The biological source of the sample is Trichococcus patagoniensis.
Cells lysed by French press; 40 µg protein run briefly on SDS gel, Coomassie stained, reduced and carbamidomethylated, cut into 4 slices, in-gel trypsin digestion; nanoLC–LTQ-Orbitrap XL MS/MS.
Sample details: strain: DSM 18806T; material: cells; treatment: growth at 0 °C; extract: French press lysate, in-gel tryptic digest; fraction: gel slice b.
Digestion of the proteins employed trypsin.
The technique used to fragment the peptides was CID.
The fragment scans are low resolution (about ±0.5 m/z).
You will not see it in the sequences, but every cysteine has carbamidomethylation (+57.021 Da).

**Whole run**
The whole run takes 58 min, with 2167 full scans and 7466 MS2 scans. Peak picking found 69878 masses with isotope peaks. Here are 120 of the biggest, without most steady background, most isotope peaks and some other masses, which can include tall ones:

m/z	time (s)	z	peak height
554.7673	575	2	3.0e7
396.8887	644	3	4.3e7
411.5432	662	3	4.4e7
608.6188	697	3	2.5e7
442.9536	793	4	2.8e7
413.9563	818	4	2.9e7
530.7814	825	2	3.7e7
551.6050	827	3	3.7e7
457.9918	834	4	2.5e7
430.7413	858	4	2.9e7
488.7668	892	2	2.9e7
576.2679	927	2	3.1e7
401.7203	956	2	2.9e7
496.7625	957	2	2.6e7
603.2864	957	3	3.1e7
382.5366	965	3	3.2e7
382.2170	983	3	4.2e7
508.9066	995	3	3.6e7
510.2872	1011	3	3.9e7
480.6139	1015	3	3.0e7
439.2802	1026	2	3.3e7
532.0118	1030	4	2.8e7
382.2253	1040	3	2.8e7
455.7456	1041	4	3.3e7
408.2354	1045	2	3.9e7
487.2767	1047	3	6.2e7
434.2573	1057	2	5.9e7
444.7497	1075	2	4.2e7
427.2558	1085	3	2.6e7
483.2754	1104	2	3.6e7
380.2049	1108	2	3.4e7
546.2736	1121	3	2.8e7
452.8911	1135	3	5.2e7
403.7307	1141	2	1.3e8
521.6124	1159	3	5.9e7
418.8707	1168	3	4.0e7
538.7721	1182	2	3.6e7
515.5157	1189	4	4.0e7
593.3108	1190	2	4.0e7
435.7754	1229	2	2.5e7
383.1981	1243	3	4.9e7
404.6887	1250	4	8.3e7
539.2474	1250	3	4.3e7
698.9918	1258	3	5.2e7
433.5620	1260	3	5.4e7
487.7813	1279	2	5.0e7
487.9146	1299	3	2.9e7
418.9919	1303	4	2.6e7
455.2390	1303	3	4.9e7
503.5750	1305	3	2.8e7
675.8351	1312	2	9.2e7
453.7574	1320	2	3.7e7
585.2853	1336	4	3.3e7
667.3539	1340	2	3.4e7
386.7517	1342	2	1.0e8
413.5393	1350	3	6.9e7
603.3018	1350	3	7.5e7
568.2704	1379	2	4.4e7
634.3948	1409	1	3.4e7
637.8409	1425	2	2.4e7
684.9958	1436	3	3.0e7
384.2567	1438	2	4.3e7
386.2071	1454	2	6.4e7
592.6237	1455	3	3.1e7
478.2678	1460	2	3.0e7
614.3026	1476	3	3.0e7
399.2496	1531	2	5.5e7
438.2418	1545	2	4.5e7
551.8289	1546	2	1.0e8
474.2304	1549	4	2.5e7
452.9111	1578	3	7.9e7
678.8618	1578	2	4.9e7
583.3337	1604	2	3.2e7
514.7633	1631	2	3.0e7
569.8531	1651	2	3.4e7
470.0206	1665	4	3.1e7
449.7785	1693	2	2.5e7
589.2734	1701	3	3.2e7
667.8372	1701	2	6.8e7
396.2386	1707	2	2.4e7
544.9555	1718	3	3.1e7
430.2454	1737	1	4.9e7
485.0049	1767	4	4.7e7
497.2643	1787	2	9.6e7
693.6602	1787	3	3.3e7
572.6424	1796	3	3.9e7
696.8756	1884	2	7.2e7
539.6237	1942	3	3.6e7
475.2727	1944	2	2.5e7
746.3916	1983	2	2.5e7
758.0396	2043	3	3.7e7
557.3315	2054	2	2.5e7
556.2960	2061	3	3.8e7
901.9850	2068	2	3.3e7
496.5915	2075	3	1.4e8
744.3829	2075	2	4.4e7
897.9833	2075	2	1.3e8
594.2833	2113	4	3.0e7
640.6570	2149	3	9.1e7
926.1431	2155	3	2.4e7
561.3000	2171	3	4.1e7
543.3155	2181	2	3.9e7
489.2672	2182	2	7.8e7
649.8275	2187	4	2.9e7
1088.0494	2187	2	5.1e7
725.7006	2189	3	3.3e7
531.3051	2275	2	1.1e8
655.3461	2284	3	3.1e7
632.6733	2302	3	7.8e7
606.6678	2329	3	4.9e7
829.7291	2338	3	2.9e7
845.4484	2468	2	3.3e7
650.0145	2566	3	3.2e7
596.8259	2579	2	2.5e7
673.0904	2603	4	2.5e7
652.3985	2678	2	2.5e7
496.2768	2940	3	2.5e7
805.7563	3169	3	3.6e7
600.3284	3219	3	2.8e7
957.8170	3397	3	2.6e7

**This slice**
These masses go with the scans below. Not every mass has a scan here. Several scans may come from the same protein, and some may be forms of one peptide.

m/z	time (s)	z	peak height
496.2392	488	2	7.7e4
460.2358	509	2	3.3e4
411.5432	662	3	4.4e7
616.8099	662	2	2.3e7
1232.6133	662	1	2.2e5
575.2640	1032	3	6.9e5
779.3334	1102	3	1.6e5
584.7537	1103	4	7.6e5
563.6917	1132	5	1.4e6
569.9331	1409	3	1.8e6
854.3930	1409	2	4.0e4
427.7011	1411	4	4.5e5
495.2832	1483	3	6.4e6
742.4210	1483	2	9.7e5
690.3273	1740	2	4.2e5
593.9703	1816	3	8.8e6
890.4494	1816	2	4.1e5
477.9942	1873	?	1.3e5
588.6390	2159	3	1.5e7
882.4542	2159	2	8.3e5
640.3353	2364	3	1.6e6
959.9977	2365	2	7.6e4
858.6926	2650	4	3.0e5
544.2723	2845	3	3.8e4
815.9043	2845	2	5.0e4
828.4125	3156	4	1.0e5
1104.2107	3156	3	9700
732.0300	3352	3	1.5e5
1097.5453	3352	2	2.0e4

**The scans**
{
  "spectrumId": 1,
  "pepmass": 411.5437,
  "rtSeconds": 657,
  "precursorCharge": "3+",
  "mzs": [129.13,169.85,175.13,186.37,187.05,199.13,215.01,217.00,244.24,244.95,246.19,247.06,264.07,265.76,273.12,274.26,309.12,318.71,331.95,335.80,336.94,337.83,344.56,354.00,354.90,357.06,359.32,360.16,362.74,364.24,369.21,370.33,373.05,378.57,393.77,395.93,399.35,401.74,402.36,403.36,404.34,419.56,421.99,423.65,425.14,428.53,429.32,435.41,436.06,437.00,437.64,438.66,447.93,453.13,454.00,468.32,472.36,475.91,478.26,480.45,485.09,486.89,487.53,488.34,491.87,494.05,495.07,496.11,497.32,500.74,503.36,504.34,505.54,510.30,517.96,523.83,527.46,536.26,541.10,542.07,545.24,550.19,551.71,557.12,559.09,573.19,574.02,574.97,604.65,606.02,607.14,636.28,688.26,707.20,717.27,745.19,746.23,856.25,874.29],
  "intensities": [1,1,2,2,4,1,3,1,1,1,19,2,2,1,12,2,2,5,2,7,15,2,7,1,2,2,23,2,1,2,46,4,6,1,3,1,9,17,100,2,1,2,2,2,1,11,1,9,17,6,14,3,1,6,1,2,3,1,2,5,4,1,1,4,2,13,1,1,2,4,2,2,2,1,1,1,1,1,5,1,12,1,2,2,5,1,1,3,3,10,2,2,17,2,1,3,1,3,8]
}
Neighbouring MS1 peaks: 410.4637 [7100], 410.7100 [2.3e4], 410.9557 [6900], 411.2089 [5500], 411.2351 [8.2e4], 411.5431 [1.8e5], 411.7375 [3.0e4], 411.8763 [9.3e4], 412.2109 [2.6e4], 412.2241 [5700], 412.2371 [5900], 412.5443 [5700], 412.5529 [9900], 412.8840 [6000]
Proposed peptide: KVEDSEGEIAR
Probability: 99%
Other candidates: none in contention
Protein: Phosphoenolpyruvate-protein phosphotransferase (C8U37_10192, A0A2T5IR09)
Interpreted peaks: 175.13 = y1+, 246.19 = y2+, 359.32 = y3+, 488.34 = y4+, 545.24 = y5+, 273.12 = y5++, 472.36 = b4+, 559.09 = b5+, 688.26 = b6+, 344.56 = b6++, 745.19 = b7+, 874.29 = b8+, 437.64 = b8++, 494.05 = b9++ or y9-H2O++, 360.16 = y3+ 13C, 746.23 = b7+ 13C

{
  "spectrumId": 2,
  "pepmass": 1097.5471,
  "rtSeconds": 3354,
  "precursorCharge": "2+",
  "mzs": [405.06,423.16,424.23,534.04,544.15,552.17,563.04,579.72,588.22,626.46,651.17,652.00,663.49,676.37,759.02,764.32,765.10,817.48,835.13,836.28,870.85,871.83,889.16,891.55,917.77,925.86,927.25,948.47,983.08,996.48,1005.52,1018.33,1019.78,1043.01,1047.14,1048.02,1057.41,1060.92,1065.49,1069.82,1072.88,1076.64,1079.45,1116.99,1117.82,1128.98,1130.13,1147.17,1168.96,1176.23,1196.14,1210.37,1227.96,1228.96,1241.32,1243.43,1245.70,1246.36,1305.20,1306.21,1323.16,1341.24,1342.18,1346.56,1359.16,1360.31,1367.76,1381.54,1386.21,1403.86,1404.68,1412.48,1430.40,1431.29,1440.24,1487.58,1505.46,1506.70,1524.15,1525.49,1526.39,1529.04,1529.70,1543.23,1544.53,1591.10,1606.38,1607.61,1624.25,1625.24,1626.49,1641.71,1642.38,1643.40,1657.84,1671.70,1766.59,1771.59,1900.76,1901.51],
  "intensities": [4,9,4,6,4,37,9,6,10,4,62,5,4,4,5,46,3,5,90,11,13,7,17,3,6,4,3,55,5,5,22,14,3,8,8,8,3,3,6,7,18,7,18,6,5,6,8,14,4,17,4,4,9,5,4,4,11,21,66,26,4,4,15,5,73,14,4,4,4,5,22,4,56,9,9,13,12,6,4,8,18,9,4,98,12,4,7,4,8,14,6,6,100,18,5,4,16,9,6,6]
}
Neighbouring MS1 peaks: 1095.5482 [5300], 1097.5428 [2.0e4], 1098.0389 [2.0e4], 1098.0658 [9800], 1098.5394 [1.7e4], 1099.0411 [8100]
Proposed peptide: AINECTTVEEVIALVEEM[+15.9949]K
Probability: 99%
Other candidates: none in contention
Protein: Phosphoenolpyruvate-protein phosphotransferase (C8U37_10192, A0A2T5IR09)
Interpreted peaks: 423.16 = y3+, 552.17 = y4+, 651.17 = y5+, 764.32 = y6+, 835.13 = y7+, 1047.14 = y9+, 1176.23 = y10+, 1305.20 = y11+, 1404.68 = y12+, 1505.46 = y13+, 1766.59 = y15+, 1005.52 = y17++, 588.22 = b5+, 889.16 = b8+, 1018.33 = b9+, 1147.17 = b10+, 1246.36 = b11+, 1359.16 = b12+, 1430.40 = b13+, 1642.38 = b15+, 1771.59 = b16+, 1900.76 = b17+, 405.06 = y3-H2O+, 534.04 = y4-H2O+, 1487.58 = y13-H2O+, 1130.13 = b10-NH3+, 1412.48 = b13-H2O+, 1525.49 = b14-H2O+, 1526.39 = b14-NH3+, 948.47 = y8+ or y16++, 652.00 = y5+ 13C, 836.28 = y7+ 13C, 1306.21 = y11+ 13C, 1360.31 = b12+ 13C, 1431.29 = b13+ 13C, 1643.40 = b15+ 13C

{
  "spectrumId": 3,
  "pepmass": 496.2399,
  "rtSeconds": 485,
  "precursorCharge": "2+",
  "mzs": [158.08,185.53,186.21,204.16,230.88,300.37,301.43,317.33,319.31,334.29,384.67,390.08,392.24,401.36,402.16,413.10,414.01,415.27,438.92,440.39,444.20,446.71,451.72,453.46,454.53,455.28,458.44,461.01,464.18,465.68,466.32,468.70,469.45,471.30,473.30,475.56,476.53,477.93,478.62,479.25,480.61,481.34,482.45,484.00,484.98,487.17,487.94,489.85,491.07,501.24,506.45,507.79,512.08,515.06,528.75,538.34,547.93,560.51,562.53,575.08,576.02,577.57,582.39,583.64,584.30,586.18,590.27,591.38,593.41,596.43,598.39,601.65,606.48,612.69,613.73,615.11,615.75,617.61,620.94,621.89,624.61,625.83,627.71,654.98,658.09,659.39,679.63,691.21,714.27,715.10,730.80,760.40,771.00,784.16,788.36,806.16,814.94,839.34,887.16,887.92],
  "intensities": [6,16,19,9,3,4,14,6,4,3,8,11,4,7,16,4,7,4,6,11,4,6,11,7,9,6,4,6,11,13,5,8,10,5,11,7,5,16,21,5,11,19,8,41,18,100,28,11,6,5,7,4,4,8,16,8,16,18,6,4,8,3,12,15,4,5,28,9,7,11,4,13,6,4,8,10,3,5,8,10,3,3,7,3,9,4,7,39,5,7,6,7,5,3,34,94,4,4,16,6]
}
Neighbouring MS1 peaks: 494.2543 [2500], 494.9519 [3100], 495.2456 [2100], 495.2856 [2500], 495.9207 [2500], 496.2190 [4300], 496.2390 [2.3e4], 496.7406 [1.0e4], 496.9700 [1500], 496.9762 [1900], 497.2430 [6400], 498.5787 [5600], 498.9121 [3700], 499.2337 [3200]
Proposed peptide: NADTVTADGK
Probability: 99%
Other candidates: none in contention
Protein: Phosphoenolpyruvate-protein phosphotransferase (C8U37_10192, A0A2T5IR09)
Interpreted peaks: 204.16 = y2+, 390.08 = y4+, 590.27 = y6+, 691.21 = y7+, 806.16 = y8+, 402.16 = b4+, 501.24 = b5+, 788.36 = b8+, 584.30 = b6-H2O+, 158.08 = a2+, 186.21 = b2+ or y2-H2O+, 473.30 = y5-H2O+ or a5+, 487.17 = p-H2O++, 591.38 = y6+ 13C

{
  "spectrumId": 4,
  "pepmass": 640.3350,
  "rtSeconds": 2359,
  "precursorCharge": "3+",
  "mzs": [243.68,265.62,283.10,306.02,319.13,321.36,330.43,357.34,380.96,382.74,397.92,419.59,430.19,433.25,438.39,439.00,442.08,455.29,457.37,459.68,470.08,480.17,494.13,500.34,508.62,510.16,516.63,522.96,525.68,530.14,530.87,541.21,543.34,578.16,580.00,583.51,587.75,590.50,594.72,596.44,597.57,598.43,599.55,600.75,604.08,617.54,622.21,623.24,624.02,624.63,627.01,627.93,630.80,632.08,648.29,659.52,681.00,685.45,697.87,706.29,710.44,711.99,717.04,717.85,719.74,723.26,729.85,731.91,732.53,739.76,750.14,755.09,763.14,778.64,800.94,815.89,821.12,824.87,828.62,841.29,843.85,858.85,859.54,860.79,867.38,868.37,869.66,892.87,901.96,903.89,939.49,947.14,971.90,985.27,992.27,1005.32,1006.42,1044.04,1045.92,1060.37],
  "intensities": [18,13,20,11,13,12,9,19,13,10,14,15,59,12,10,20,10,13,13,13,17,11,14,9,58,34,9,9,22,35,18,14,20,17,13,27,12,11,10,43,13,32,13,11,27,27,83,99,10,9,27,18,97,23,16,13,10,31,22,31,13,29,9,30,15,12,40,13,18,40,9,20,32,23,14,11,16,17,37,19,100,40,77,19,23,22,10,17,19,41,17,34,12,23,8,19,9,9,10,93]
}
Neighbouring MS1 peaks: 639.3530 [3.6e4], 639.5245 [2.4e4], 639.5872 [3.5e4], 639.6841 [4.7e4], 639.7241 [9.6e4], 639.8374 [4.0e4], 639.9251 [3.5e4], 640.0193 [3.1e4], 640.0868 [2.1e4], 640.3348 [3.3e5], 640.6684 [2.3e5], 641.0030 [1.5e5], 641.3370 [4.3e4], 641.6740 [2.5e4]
Proposed peptide: TMDIGGDKELPYLELPK
Probability: 95%
Other candidates: none in contention
Protein: Phosphoenolpyruvate-protein phosphotransferase (C8U37_10192, A0A2T5IR09)
Interpreted peaks: 357.34 = y3+, 859.54 = y7+, 430.19 = y7++, 729.85 = y13++, 843.85 = y15++, 947.14 = b9+, 1060.37 = b10+, 530.87 = b10++, 717.85 = b13++

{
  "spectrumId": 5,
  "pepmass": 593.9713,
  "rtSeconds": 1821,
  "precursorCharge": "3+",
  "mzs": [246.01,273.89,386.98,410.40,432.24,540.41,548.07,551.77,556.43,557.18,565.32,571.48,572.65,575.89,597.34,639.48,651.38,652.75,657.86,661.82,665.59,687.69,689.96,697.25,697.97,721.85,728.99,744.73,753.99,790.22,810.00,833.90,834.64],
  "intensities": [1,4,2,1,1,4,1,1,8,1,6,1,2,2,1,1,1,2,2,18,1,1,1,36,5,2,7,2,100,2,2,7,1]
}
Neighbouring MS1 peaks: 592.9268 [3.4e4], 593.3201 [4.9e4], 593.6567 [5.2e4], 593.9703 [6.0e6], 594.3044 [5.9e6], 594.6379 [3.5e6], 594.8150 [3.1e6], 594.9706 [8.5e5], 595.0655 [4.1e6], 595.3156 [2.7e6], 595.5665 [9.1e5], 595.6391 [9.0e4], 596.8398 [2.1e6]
Proposed peptide: ICLAEPEM[+15.9949]FRTQLR
Probability: 90%
Other candidates: none in contention
Protein: Phosphoenolpyruvate-protein phosphotransferase (C8U37_10192, A0A2T5IR09)
Interpreted peaks: 661.82 = y10++, 697.25 = y11++, 753.99 = y12++, 833.90 = y13++, 556.43 = y13+++

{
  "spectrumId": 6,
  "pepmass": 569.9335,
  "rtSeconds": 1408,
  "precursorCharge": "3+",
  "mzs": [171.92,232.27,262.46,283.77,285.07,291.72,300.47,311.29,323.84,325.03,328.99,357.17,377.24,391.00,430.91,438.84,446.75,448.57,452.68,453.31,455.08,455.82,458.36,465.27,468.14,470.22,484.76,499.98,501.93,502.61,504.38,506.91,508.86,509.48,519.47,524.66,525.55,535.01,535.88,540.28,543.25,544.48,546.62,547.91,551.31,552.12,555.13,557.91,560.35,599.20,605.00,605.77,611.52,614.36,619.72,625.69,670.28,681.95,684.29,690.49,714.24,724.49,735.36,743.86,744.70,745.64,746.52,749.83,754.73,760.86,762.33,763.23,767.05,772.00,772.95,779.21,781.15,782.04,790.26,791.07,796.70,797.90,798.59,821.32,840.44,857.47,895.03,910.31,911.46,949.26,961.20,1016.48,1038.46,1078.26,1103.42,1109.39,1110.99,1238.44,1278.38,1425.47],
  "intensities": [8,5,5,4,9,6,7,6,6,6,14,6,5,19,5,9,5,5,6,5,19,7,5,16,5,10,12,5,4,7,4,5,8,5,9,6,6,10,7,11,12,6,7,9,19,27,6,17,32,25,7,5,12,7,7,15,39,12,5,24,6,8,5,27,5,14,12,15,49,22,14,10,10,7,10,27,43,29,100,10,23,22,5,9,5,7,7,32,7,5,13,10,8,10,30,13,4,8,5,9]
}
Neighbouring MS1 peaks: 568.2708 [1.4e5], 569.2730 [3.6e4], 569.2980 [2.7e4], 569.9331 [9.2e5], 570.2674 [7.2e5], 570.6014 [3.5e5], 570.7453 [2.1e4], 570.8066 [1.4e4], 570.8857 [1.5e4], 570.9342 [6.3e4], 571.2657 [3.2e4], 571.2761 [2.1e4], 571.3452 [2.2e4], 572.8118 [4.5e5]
Proposed peptide: KAEEFSSMQAEWHK
Probability: 99%
Other candidates: none in contention
Protein: Phosphoenolpyruvate-protein phosphotransferase (C8U37_10192, A0A2T5IR09)
Interpreted peaks: 470.22 = y3+, 599.20 = y4+, 670.28 = y5+, 465.27 = y7++, 1016.48 = y8+, 508.86 = y8++, 1103.42 = y9+, 552.12 = y9++, 625.69 = y10++, 690.49 = y11++, 754.73 = y12++, 790.26 = y13++, 328.99 = b3+, 779.21 = b7+, 910.31 = b8+, 455.82 = b8++, 1038.46 = b9+, 1109.39 = b10+, 555.13 = b10++, 1238.44 = b11+, 619.72 = b11++, 781.15 = b13++, 543.25 = y9-H2O++, 911.46 = b8+ 13C

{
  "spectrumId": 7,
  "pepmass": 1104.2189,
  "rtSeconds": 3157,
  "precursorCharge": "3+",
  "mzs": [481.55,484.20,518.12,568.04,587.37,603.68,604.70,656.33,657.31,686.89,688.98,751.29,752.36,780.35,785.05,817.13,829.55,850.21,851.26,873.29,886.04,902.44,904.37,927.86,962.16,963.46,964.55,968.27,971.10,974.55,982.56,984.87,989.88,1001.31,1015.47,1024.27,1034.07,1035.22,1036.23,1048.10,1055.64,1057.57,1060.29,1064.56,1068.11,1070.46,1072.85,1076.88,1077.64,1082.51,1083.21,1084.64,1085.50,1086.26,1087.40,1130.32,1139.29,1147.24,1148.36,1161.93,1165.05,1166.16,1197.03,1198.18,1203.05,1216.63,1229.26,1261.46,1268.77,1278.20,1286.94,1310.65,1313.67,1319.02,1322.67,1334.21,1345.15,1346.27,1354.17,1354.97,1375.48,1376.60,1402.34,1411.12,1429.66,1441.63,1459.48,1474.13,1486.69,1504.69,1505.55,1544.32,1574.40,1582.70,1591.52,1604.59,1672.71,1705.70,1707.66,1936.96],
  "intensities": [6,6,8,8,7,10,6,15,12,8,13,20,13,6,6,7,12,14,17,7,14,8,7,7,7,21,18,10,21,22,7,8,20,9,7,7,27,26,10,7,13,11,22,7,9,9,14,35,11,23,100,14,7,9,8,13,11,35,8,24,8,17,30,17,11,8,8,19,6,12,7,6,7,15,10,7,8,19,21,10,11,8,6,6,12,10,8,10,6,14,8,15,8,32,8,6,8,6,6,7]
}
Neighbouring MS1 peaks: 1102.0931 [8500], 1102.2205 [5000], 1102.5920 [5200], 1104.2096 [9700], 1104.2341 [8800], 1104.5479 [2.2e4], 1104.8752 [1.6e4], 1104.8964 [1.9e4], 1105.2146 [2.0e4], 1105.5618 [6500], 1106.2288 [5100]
Proposed peptide: EMETLADKAINECTTVEEVIALVEEM[+15.9949]KAK
Probability: 99%
Other candidates: none in contention
Protein: Phosphoenolpyruvate-protein phosphotransferase (C8U37_10192, A0A2T5IR09)
Interpreted peaks: 751.29 = y6+, 850.21 = y7+, 963.46 = y8+, 1147.24 = y10+, 1375.48 = y12+, 1504.69 = y13+, 1048.10 = y18++, 1161.93 = y20++, 1197.03 = y21++, 1261.46 = y22++, 1319.02 = y23++, 1354.17 = y24++, 1411.12 = y25++, 1591.52 = y28++, 1216.63 = b11+, 1707.66 = b15+, 968.27 = b17++, 1082.51 = b19++, 1139.29 = b20++, 1582.70 = b28++, 1486.69 = y13-H2O+, 1474.13 = b26-H2O++, 974.55 = y26+++ or y17-H2O++, 1345.15 = b24++ or y24-H2O++, 1148.36 = y10+ 13C, 1376.60 = y12+ 13C

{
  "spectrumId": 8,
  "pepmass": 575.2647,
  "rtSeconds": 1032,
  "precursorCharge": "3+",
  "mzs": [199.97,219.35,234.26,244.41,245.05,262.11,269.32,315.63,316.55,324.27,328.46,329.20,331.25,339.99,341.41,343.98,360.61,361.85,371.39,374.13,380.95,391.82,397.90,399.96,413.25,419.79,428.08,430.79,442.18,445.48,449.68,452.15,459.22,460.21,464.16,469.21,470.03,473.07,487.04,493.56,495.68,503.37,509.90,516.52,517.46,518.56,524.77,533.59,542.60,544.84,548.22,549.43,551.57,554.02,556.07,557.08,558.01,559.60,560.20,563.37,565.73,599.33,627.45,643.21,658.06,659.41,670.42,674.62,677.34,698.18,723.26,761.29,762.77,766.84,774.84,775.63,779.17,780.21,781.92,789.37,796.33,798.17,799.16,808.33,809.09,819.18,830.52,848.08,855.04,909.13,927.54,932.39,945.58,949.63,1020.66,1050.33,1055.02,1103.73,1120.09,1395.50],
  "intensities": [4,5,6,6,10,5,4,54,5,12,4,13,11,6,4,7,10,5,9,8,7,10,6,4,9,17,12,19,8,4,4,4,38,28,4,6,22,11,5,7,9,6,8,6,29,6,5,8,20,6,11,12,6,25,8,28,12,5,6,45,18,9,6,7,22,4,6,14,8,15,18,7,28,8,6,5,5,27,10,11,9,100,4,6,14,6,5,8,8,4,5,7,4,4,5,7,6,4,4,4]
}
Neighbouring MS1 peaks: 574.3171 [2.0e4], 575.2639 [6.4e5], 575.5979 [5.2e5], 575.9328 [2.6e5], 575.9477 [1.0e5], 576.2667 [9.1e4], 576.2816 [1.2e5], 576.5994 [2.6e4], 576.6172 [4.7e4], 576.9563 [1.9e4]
Relative to scan 6, this peptide measures about 15.99 Da heavier. Recurring here: scan 6's b3+, b7+, y3+ and y4+. Shifted by that mass, divided by the ion's charge: scan 6's b10++ to 563.37, y7++ to 473.07, y8++ to 516.52, y9++ to 560.20, y11++ to 698.18.
Proposed peptide: KAEEFSSM[+15.9949]QAEWHK
Probability: 99%
Other candidates: none in contention
Protein: Phosphoenolpyruvate-protein phosphotransferase (C8U37_10192, A0A2T5IR09)
Interpreted peaks: 470.03 = y3+, 599.33 = y4+, 473.07 = y7++, 315.63 = y7+++, 516.52 = y8++, 560.20 = y9++, 1395.50 = y11+, 698.18 = y11++, 762.77 = y12++, 199.97 = b2+, 329.20 = b3+, 779.17 = b7+, 563.37 = b10++, 554.02 = b10-H2O++, 780.21 = y6-H2O+ or b13-H2O++, 789.37 = b13++ or y13-H2O++, 798.17 = y6+ or y13++

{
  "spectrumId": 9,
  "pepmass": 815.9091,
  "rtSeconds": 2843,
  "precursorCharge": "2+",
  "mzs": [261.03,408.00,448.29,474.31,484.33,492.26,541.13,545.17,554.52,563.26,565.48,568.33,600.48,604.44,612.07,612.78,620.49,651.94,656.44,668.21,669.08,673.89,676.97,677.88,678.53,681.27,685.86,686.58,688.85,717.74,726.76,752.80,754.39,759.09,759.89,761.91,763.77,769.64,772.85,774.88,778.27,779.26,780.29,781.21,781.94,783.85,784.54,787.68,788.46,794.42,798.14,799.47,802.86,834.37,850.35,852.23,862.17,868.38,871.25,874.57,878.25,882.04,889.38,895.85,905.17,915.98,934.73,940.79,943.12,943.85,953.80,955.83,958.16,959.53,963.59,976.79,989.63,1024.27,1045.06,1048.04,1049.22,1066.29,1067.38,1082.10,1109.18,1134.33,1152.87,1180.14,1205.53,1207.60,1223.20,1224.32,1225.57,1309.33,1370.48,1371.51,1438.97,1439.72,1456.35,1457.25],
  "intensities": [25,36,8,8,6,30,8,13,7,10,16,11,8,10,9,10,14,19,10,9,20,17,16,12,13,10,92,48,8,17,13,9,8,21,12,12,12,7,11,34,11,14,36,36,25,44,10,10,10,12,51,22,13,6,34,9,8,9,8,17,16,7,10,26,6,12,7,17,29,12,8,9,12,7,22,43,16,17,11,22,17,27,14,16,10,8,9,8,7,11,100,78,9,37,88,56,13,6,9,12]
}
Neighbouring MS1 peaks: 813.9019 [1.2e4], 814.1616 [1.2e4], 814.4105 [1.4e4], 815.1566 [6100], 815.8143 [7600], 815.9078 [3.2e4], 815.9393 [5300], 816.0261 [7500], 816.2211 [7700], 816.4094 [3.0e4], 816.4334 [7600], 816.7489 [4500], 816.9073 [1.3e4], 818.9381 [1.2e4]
Proposed peptide: IM[+15.9949]FPM[+31.9898]IATLNEFR
Probability: 90%
Other candidates: none in contention
Protein: Phosphoenolpyruvate-protein phosphotransferase (C8U37_10192, A0A2T5IR09)
Interpreted peaks: 779.26 = y6+, 850.35 = y7+, 1223.20 = y10+, 1370.48 = y11+, 685.86 = y11++, 261.03 = b2+, 408.00 = b3+, 668.21 = b5+, 852.23 = b7+, 1066.29 = b9+, 1309.33 = b11+, 1456.35 = b12+, 554.52 = y9-H2O++, 1205.53 = y10-H2O+, 834.37 = b7-H2O+, 1067.38 = b9+ 13C, 1224.32 = y10+ 13C, 1371.51 = y11+ 13C

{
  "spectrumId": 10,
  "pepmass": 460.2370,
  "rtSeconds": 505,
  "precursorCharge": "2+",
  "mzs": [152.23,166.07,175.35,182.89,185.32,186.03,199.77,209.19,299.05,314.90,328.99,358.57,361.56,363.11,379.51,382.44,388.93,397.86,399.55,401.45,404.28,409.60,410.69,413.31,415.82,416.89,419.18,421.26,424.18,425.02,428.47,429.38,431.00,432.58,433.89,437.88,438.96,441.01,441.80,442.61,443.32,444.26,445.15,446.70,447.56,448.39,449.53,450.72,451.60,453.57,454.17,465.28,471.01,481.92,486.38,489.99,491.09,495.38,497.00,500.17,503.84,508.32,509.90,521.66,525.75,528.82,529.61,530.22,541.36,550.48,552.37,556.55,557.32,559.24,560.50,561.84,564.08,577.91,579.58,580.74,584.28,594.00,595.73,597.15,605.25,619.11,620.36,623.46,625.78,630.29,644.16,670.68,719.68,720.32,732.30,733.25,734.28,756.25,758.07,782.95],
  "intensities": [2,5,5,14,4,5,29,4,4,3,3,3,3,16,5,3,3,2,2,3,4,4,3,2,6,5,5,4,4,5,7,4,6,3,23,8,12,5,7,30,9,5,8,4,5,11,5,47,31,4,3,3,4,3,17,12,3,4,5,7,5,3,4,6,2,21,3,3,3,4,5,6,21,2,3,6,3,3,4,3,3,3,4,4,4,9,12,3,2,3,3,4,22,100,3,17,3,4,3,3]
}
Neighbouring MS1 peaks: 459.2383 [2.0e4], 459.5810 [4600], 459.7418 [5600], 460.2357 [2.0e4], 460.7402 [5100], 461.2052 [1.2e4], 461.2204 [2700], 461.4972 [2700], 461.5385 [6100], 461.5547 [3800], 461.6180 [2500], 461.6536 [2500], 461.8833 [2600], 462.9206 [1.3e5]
Proposed peptide: AQYAGNPAK
Probability: 99%
Other candidates: none in contention
Protein: Glucose-6-phosphate 1-dehydrogenase (zwf, A0A2T5ILC9)
Interpreted peaks: 486.38 = y5+, 557.32 = y6+, 720.32 = y7+, 363.11 = b3+, 605.25 = b6+, 182.89 = b2-NH3+

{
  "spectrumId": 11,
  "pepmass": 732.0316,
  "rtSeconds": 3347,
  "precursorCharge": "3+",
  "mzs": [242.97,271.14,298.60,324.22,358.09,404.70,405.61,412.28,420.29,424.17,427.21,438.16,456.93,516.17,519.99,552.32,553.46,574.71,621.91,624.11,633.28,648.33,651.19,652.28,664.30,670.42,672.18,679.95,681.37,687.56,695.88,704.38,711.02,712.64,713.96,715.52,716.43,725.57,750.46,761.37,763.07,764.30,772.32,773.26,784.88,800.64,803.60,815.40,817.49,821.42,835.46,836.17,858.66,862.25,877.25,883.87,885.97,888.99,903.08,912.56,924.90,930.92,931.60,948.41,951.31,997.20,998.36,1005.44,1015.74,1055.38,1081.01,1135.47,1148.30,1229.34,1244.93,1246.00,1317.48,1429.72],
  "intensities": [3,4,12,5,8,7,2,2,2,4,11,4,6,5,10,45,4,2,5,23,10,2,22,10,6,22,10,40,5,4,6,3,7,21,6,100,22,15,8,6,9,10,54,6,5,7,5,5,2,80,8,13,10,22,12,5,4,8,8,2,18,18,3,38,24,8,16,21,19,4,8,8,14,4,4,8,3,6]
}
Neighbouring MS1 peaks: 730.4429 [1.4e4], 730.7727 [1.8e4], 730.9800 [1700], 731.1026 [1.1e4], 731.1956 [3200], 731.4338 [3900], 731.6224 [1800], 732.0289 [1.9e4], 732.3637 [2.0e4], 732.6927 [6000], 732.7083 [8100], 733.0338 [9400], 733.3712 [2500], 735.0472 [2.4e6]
Same neutral mass as scan 2, at another charge and at about the same time. The peaks in common include that scan's y4+, y5+, y6+, y7+ and y17++.
Proposed peptide: AINECTTVEEVIALVEEM[+15.9949]K
Probability: 99%
Other candidates: none in contention
Protein: Phosphoenolpyruvate-protein phosphotransferase (C8U37_10192, A0A2T5IR09)
Interpreted peaks: 552.32 = y4+, 651.19 = y5+, 764.30 = y6+, 835.46 = y7+, 948.41 = y8+, 883.87 = y15++, 1005.44 = y17++, 624.11 = b11++, 679.95 = b12++, 715.52 = b13++, 772.32 = b14++, 821.42 = b15++, 951.31 = b17++, 633.28 = y5-H2O+, 672.18 = b6-NH3+, 271.14 = a3+, 553.46 = y4+ 13C, 652.28 = y5+ 13C

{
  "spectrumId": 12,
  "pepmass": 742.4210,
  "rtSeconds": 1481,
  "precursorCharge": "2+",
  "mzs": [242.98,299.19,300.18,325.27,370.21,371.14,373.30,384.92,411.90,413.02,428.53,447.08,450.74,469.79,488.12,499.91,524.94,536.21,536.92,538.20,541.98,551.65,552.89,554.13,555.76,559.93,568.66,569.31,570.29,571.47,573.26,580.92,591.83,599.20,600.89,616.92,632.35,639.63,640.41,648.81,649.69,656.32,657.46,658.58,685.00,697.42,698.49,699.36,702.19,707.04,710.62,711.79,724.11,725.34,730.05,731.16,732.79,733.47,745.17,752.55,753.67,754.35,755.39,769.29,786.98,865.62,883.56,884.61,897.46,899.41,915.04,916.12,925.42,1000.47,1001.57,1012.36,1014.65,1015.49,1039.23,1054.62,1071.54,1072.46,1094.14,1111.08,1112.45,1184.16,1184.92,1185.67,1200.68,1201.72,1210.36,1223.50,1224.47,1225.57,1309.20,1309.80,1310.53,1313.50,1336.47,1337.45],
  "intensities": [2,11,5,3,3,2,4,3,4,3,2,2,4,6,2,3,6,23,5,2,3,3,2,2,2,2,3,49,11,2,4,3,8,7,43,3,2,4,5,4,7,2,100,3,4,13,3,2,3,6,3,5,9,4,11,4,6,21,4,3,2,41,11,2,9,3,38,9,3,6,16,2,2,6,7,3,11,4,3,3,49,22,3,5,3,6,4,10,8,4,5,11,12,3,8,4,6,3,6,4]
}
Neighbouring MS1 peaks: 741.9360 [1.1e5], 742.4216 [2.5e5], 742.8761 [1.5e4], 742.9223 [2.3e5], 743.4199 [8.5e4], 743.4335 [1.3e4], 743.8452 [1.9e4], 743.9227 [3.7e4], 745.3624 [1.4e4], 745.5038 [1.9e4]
Proposed peptide: AVLEGMEGKPVVVR
Probability: 99%
Other candidates: none in contention
Protein: Phosphoenolpyruvate-protein phosphotransferase (C8U37_10192, A0A2T5IR09)
Interpreted peaks: 373.30 = y3+, 569.31 = y5+, 697.42 = y6+, 754.35 = y7+, 883.56 = y8+, 1014.65 = y9+, 1071.54 = y10+, 536.21 = y10++, 1200.68 = y11+, 600.89 = y11++, 657.46 = y12++, 730.05 = b7+, 1012.36 = b10+, 1309.80 = b13+, 591.83 = y11-H2O++, 769.29 = b8-H2O+, 897.46 = b9-H2O+, 573.26 = a6+, 733.47 = p-H2O++, 570.29 = y5+ 13C, 698.49 = y6+ 13C, 731.16 = b7+ 13C, 755.39 = y7+ 13C, 884.61 = y8+ 13C, 1015.49 = y9+ 13C, 1072.46 = y10+ 13C, 1201.72 = y11+ 13C

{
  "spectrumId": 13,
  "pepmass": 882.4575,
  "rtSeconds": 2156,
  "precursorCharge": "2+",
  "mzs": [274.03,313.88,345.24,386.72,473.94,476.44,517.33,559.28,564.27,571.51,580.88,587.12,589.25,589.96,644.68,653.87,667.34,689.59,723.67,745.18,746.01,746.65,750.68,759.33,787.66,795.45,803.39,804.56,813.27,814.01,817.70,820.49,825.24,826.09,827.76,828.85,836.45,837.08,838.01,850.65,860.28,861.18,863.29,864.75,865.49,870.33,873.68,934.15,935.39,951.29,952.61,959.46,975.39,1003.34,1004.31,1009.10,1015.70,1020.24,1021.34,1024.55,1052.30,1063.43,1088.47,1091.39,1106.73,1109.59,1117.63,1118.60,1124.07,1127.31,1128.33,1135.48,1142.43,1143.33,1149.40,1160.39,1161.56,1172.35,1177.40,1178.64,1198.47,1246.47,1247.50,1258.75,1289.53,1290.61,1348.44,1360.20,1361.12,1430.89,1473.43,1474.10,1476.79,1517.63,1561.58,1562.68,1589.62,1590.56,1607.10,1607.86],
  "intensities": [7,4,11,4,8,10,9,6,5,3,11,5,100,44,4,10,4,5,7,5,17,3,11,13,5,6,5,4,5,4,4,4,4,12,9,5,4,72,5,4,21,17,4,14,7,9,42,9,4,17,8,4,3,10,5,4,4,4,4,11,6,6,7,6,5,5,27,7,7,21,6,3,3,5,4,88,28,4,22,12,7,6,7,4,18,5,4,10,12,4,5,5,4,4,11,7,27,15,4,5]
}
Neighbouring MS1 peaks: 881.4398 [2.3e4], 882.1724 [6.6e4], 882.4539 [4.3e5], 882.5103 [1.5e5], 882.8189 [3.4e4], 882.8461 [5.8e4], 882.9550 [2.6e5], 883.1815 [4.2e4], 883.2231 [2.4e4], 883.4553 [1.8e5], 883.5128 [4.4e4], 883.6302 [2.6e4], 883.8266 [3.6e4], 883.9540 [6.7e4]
Relative to scan 5, the neutral mass is about 15.99 Da lighter. Shifted by that mass, divided by the ion's charge: that scan's y10++ to 653.87, y12++ to 746.01, y13++ to 826.09.
Proposed peptide: ICLAEPEMFRTQLR
Probability: 99%
Other candidates: none in contention
Protein: Phosphoenolpyruvate-protein phosphotransferase (C8U37_10192, A0A2T5IR09)
Interpreted peaks: 517.33 = y4+, 820.49 = y6+, 951.29 = y7+, 476.44 = y7++, 1177.40 = y9+, 589.25 = y9++, 653.87 = y10++, 746.01 = y12++, 826.09 = y13++, 274.03 = b2+, 587.12 = b5+, 813.27 = b7+, 1091.39 = b9+, 1247.50 = b10+, 1348.44 = b11+, 1589.62 = b13+, 1160.39 = y9-NH3+, 1289.53 = y10-NH3+, 1561.58 = a13+, 873.68 = p-H2O++, 1161.56 = y9-NH3+ 13C, 1290.61 = y10-NH3+ 13C, 1590.56 = b13+ 13C

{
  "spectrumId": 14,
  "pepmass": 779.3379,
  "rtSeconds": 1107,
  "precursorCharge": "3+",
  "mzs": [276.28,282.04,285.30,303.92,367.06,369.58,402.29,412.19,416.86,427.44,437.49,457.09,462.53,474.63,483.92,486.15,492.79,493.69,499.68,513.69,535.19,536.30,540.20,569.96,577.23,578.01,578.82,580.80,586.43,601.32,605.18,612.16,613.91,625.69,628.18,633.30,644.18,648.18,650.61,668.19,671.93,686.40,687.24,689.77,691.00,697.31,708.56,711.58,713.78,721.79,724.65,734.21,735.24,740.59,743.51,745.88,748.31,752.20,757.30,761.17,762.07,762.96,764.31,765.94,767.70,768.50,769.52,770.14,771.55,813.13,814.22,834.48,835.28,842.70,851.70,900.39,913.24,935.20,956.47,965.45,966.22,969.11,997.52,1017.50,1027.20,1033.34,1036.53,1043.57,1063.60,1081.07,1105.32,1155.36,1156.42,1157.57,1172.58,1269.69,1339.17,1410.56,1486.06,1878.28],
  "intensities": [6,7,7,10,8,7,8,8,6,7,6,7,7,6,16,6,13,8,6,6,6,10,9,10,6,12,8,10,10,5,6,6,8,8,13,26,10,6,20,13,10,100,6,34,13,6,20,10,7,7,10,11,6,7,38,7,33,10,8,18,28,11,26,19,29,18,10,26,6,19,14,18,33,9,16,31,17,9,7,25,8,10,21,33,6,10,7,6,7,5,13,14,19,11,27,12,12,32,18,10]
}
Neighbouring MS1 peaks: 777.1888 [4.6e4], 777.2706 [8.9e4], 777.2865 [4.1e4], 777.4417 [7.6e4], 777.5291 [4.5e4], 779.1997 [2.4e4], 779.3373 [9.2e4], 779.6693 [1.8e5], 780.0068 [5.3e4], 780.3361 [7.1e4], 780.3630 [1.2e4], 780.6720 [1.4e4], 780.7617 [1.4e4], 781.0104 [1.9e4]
Proposed peptide: M[+15.9949]HHIYDEETQANSPEAYER
Probability: 99%
Other candidates: none in contention
Protein: Glucose-6-phosphate 1-dehydrogenase (zwf, A0A2T5ILC9)
Interpreted peaks: 764.31 = y6+, 965.45 = y8+, 1036.53 = y9+, 633.30 = y11++, 285.30 = b2+, 535.19 = b4+, 536.30 = b8++, 1172.58 = b9+, 650.61 = b10++, 686.40 = b11++, 743.51 = b12++, 835.28 = b14++, 834.48 = y7-NH3+, 578.01 = b9-H2O++

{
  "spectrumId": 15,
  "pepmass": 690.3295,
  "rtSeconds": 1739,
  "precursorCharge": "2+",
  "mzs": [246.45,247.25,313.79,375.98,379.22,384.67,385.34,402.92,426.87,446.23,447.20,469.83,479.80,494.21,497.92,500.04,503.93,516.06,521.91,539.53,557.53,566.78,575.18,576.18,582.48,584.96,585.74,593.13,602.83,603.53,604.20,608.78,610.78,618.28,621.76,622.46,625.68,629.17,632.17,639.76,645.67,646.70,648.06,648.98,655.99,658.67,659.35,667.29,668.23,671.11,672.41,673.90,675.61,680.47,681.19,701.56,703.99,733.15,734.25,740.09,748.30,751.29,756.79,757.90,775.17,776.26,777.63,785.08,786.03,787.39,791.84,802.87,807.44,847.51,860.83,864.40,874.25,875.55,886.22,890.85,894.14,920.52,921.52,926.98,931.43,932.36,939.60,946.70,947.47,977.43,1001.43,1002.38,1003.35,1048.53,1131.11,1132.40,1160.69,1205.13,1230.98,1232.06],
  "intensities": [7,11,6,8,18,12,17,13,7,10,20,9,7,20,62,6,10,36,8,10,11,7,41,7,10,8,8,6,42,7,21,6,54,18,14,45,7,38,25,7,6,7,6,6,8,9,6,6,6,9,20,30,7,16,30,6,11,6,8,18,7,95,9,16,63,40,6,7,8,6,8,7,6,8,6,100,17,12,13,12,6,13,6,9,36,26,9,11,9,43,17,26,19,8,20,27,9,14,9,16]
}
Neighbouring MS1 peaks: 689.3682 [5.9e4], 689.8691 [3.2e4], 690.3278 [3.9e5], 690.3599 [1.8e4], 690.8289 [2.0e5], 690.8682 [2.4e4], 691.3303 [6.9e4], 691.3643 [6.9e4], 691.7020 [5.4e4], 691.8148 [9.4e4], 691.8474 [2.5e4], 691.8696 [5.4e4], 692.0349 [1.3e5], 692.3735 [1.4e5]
Proposed peptide: ESDALLEQDGFR
Probability: 99%
Other candidates: none in contention
Protein: Glucose-6-phosphate 1-dehydrogenase (zwf, A0A2T5ILC9)
Interpreted peaks: 379.22 = y3+, 494.21 = y4+, 751.29 = y6+, 864.40 = y7+, 977.43 = y8+, 1048.53 = y9+, 582.48 = y10++, 516.06 = b5+, 629.17 = b6+, 1001.43 = b9+, 604.20 = y5-H2O+, 734.25 = y6-NH3+, 681.19 = p-H2O++

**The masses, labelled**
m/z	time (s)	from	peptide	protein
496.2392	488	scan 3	NADTVTADGK	Phosphoenolpyruvate-protein phosphotransferase (A0A2T5IR09)
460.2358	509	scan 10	AQYAGNPAK	zwf
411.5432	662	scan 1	KVEDSEGEIAR	Phosphoenolpyruvate-protein phosphotransferase (A0A2T5IR09)
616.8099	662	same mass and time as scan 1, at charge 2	KVEDSEGEIAR	Phosphoenolpyruvate-protein phosphotransferase (A0A2T5IR09)
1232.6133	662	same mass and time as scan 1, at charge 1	KVEDSEGEIAR	Phosphoenolpyruvate-protein phosphotransferase (A0A2T5IR09)
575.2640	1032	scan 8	KAEEFSSM[+15.9949]QAEWHK	Phosphoenolpyruvate-protein phosphotransferase (A0A2T5IR09)
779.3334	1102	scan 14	M[+15.9949]HHIYDEETQANSPEAYER	zwf
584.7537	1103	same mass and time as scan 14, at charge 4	M[+15.9949]HHIYDEETQANSPEAYER	zwf
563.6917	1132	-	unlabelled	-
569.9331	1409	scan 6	KAEEFSSMQAEWHK	Phosphoenolpyruvate-protein phosphotransferase (A0A2T5IR09)
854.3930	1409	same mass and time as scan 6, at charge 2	KAEEFSSMQAEWHK	Phosphoenolpyruvate-protein phosphotransferase (A0A2T5IR09)
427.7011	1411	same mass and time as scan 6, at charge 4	KAEEFSSMQAEWHK	Phosphoenolpyruvate-protein phosphotransferase (A0A2T5IR09)
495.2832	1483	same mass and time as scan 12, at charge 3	AVLEGMEGKPVVVR	Phosphoenolpyruvate-protein phosphotransferase (A0A2T5IR09)
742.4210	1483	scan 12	AVLEGMEGKPVVVR	Phosphoenolpyruvate-protein phosphotransferase (A0A2T5IR09)
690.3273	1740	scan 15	ESDALLEQDGFR	zwf
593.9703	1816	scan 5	ICLAEPEM[+15.9949]FRTQLR	Phosphoenolpyruvate-protein phosphotransferase (A0A2T5IR09)
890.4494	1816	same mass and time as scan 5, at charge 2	ICLAEPEM[+15.9949]FRTQLR	Phosphoenolpyruvate-protein phosphotransferase (A0A2T5IR09)
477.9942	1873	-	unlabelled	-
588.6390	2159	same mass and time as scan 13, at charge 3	ICLAEPEMFRTQLR	Phosphoenolpyruvate-protein phosphotransferase (A0A2T5IR09)
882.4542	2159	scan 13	ICLAEPEMFRTQLR	Phosphoenolpyruvate-protein phosphotransferase (A0A2T5IR09)
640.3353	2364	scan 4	TMDIGGDKELPYLELPK	Phosphoenolpyruvate-protein phosphotransferase (A0A2T5IR09)
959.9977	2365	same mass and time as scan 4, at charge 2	TMDIGGDKELPYLELPK	Phosphoenolpyruvate-protein phosphotransferase (A0A2T5IR09)
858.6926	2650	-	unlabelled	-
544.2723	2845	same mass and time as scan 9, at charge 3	IM[+15.9949]FPM[+31.9898]IATLNEFR	Phosphoenolpyruvate-protein phosphotransferase (A0A2T5IR09)
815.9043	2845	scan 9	IM[+15.9949]FPM[+31.9898]IATLNEFR	Phosphoenolpyruvate-protein phosphotransferase (A0A2T5IR09)
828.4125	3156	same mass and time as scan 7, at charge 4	EMETLADKAINECTTVEEVIALVEEM[+15.9949]KAK	Phosphoenolpyruvate-protein phosphotransferase (A0A2T5IR09)
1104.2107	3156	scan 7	EMETLADKAINECTTVEEVIALVEEM[+15.9949]KAK	Phosphoenolpyruvate-protein phosphotransferase (A0A2T5IR09)
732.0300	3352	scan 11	AINECTTVEEVIALVEEM[+15.9949]K	Phosphoenolpyruvate-protein phosphotransferase (A0A2T5IR09)
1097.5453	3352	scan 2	AINECTTVEEVIALVEEM[+15.9949]K	Phosphoenolpyruvate-protein phosphotransferase (A0A2T5IR09)

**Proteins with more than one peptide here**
- Scans 1, 2, 3, 4, 5, 6, 7, 8, 9, 11, 12 and 13: 9 peptides of Phosphoenolpyruvate-protein phosphotransferase (C8U37_10192, A0A2T5IR09). These scans cover residues 33-43, 244-257, 260-269, 321-351, 364-377, 390-402 and 546-574 of its 577 residues.
- Scans 10, 14 and 15: 3 peptides of Glucose-6-phosphate 1-dehydrogenase (zwf, A0A2T5ILC9). These scans cover residues 289-297, 405-423 and 478-489 of its 506 residues.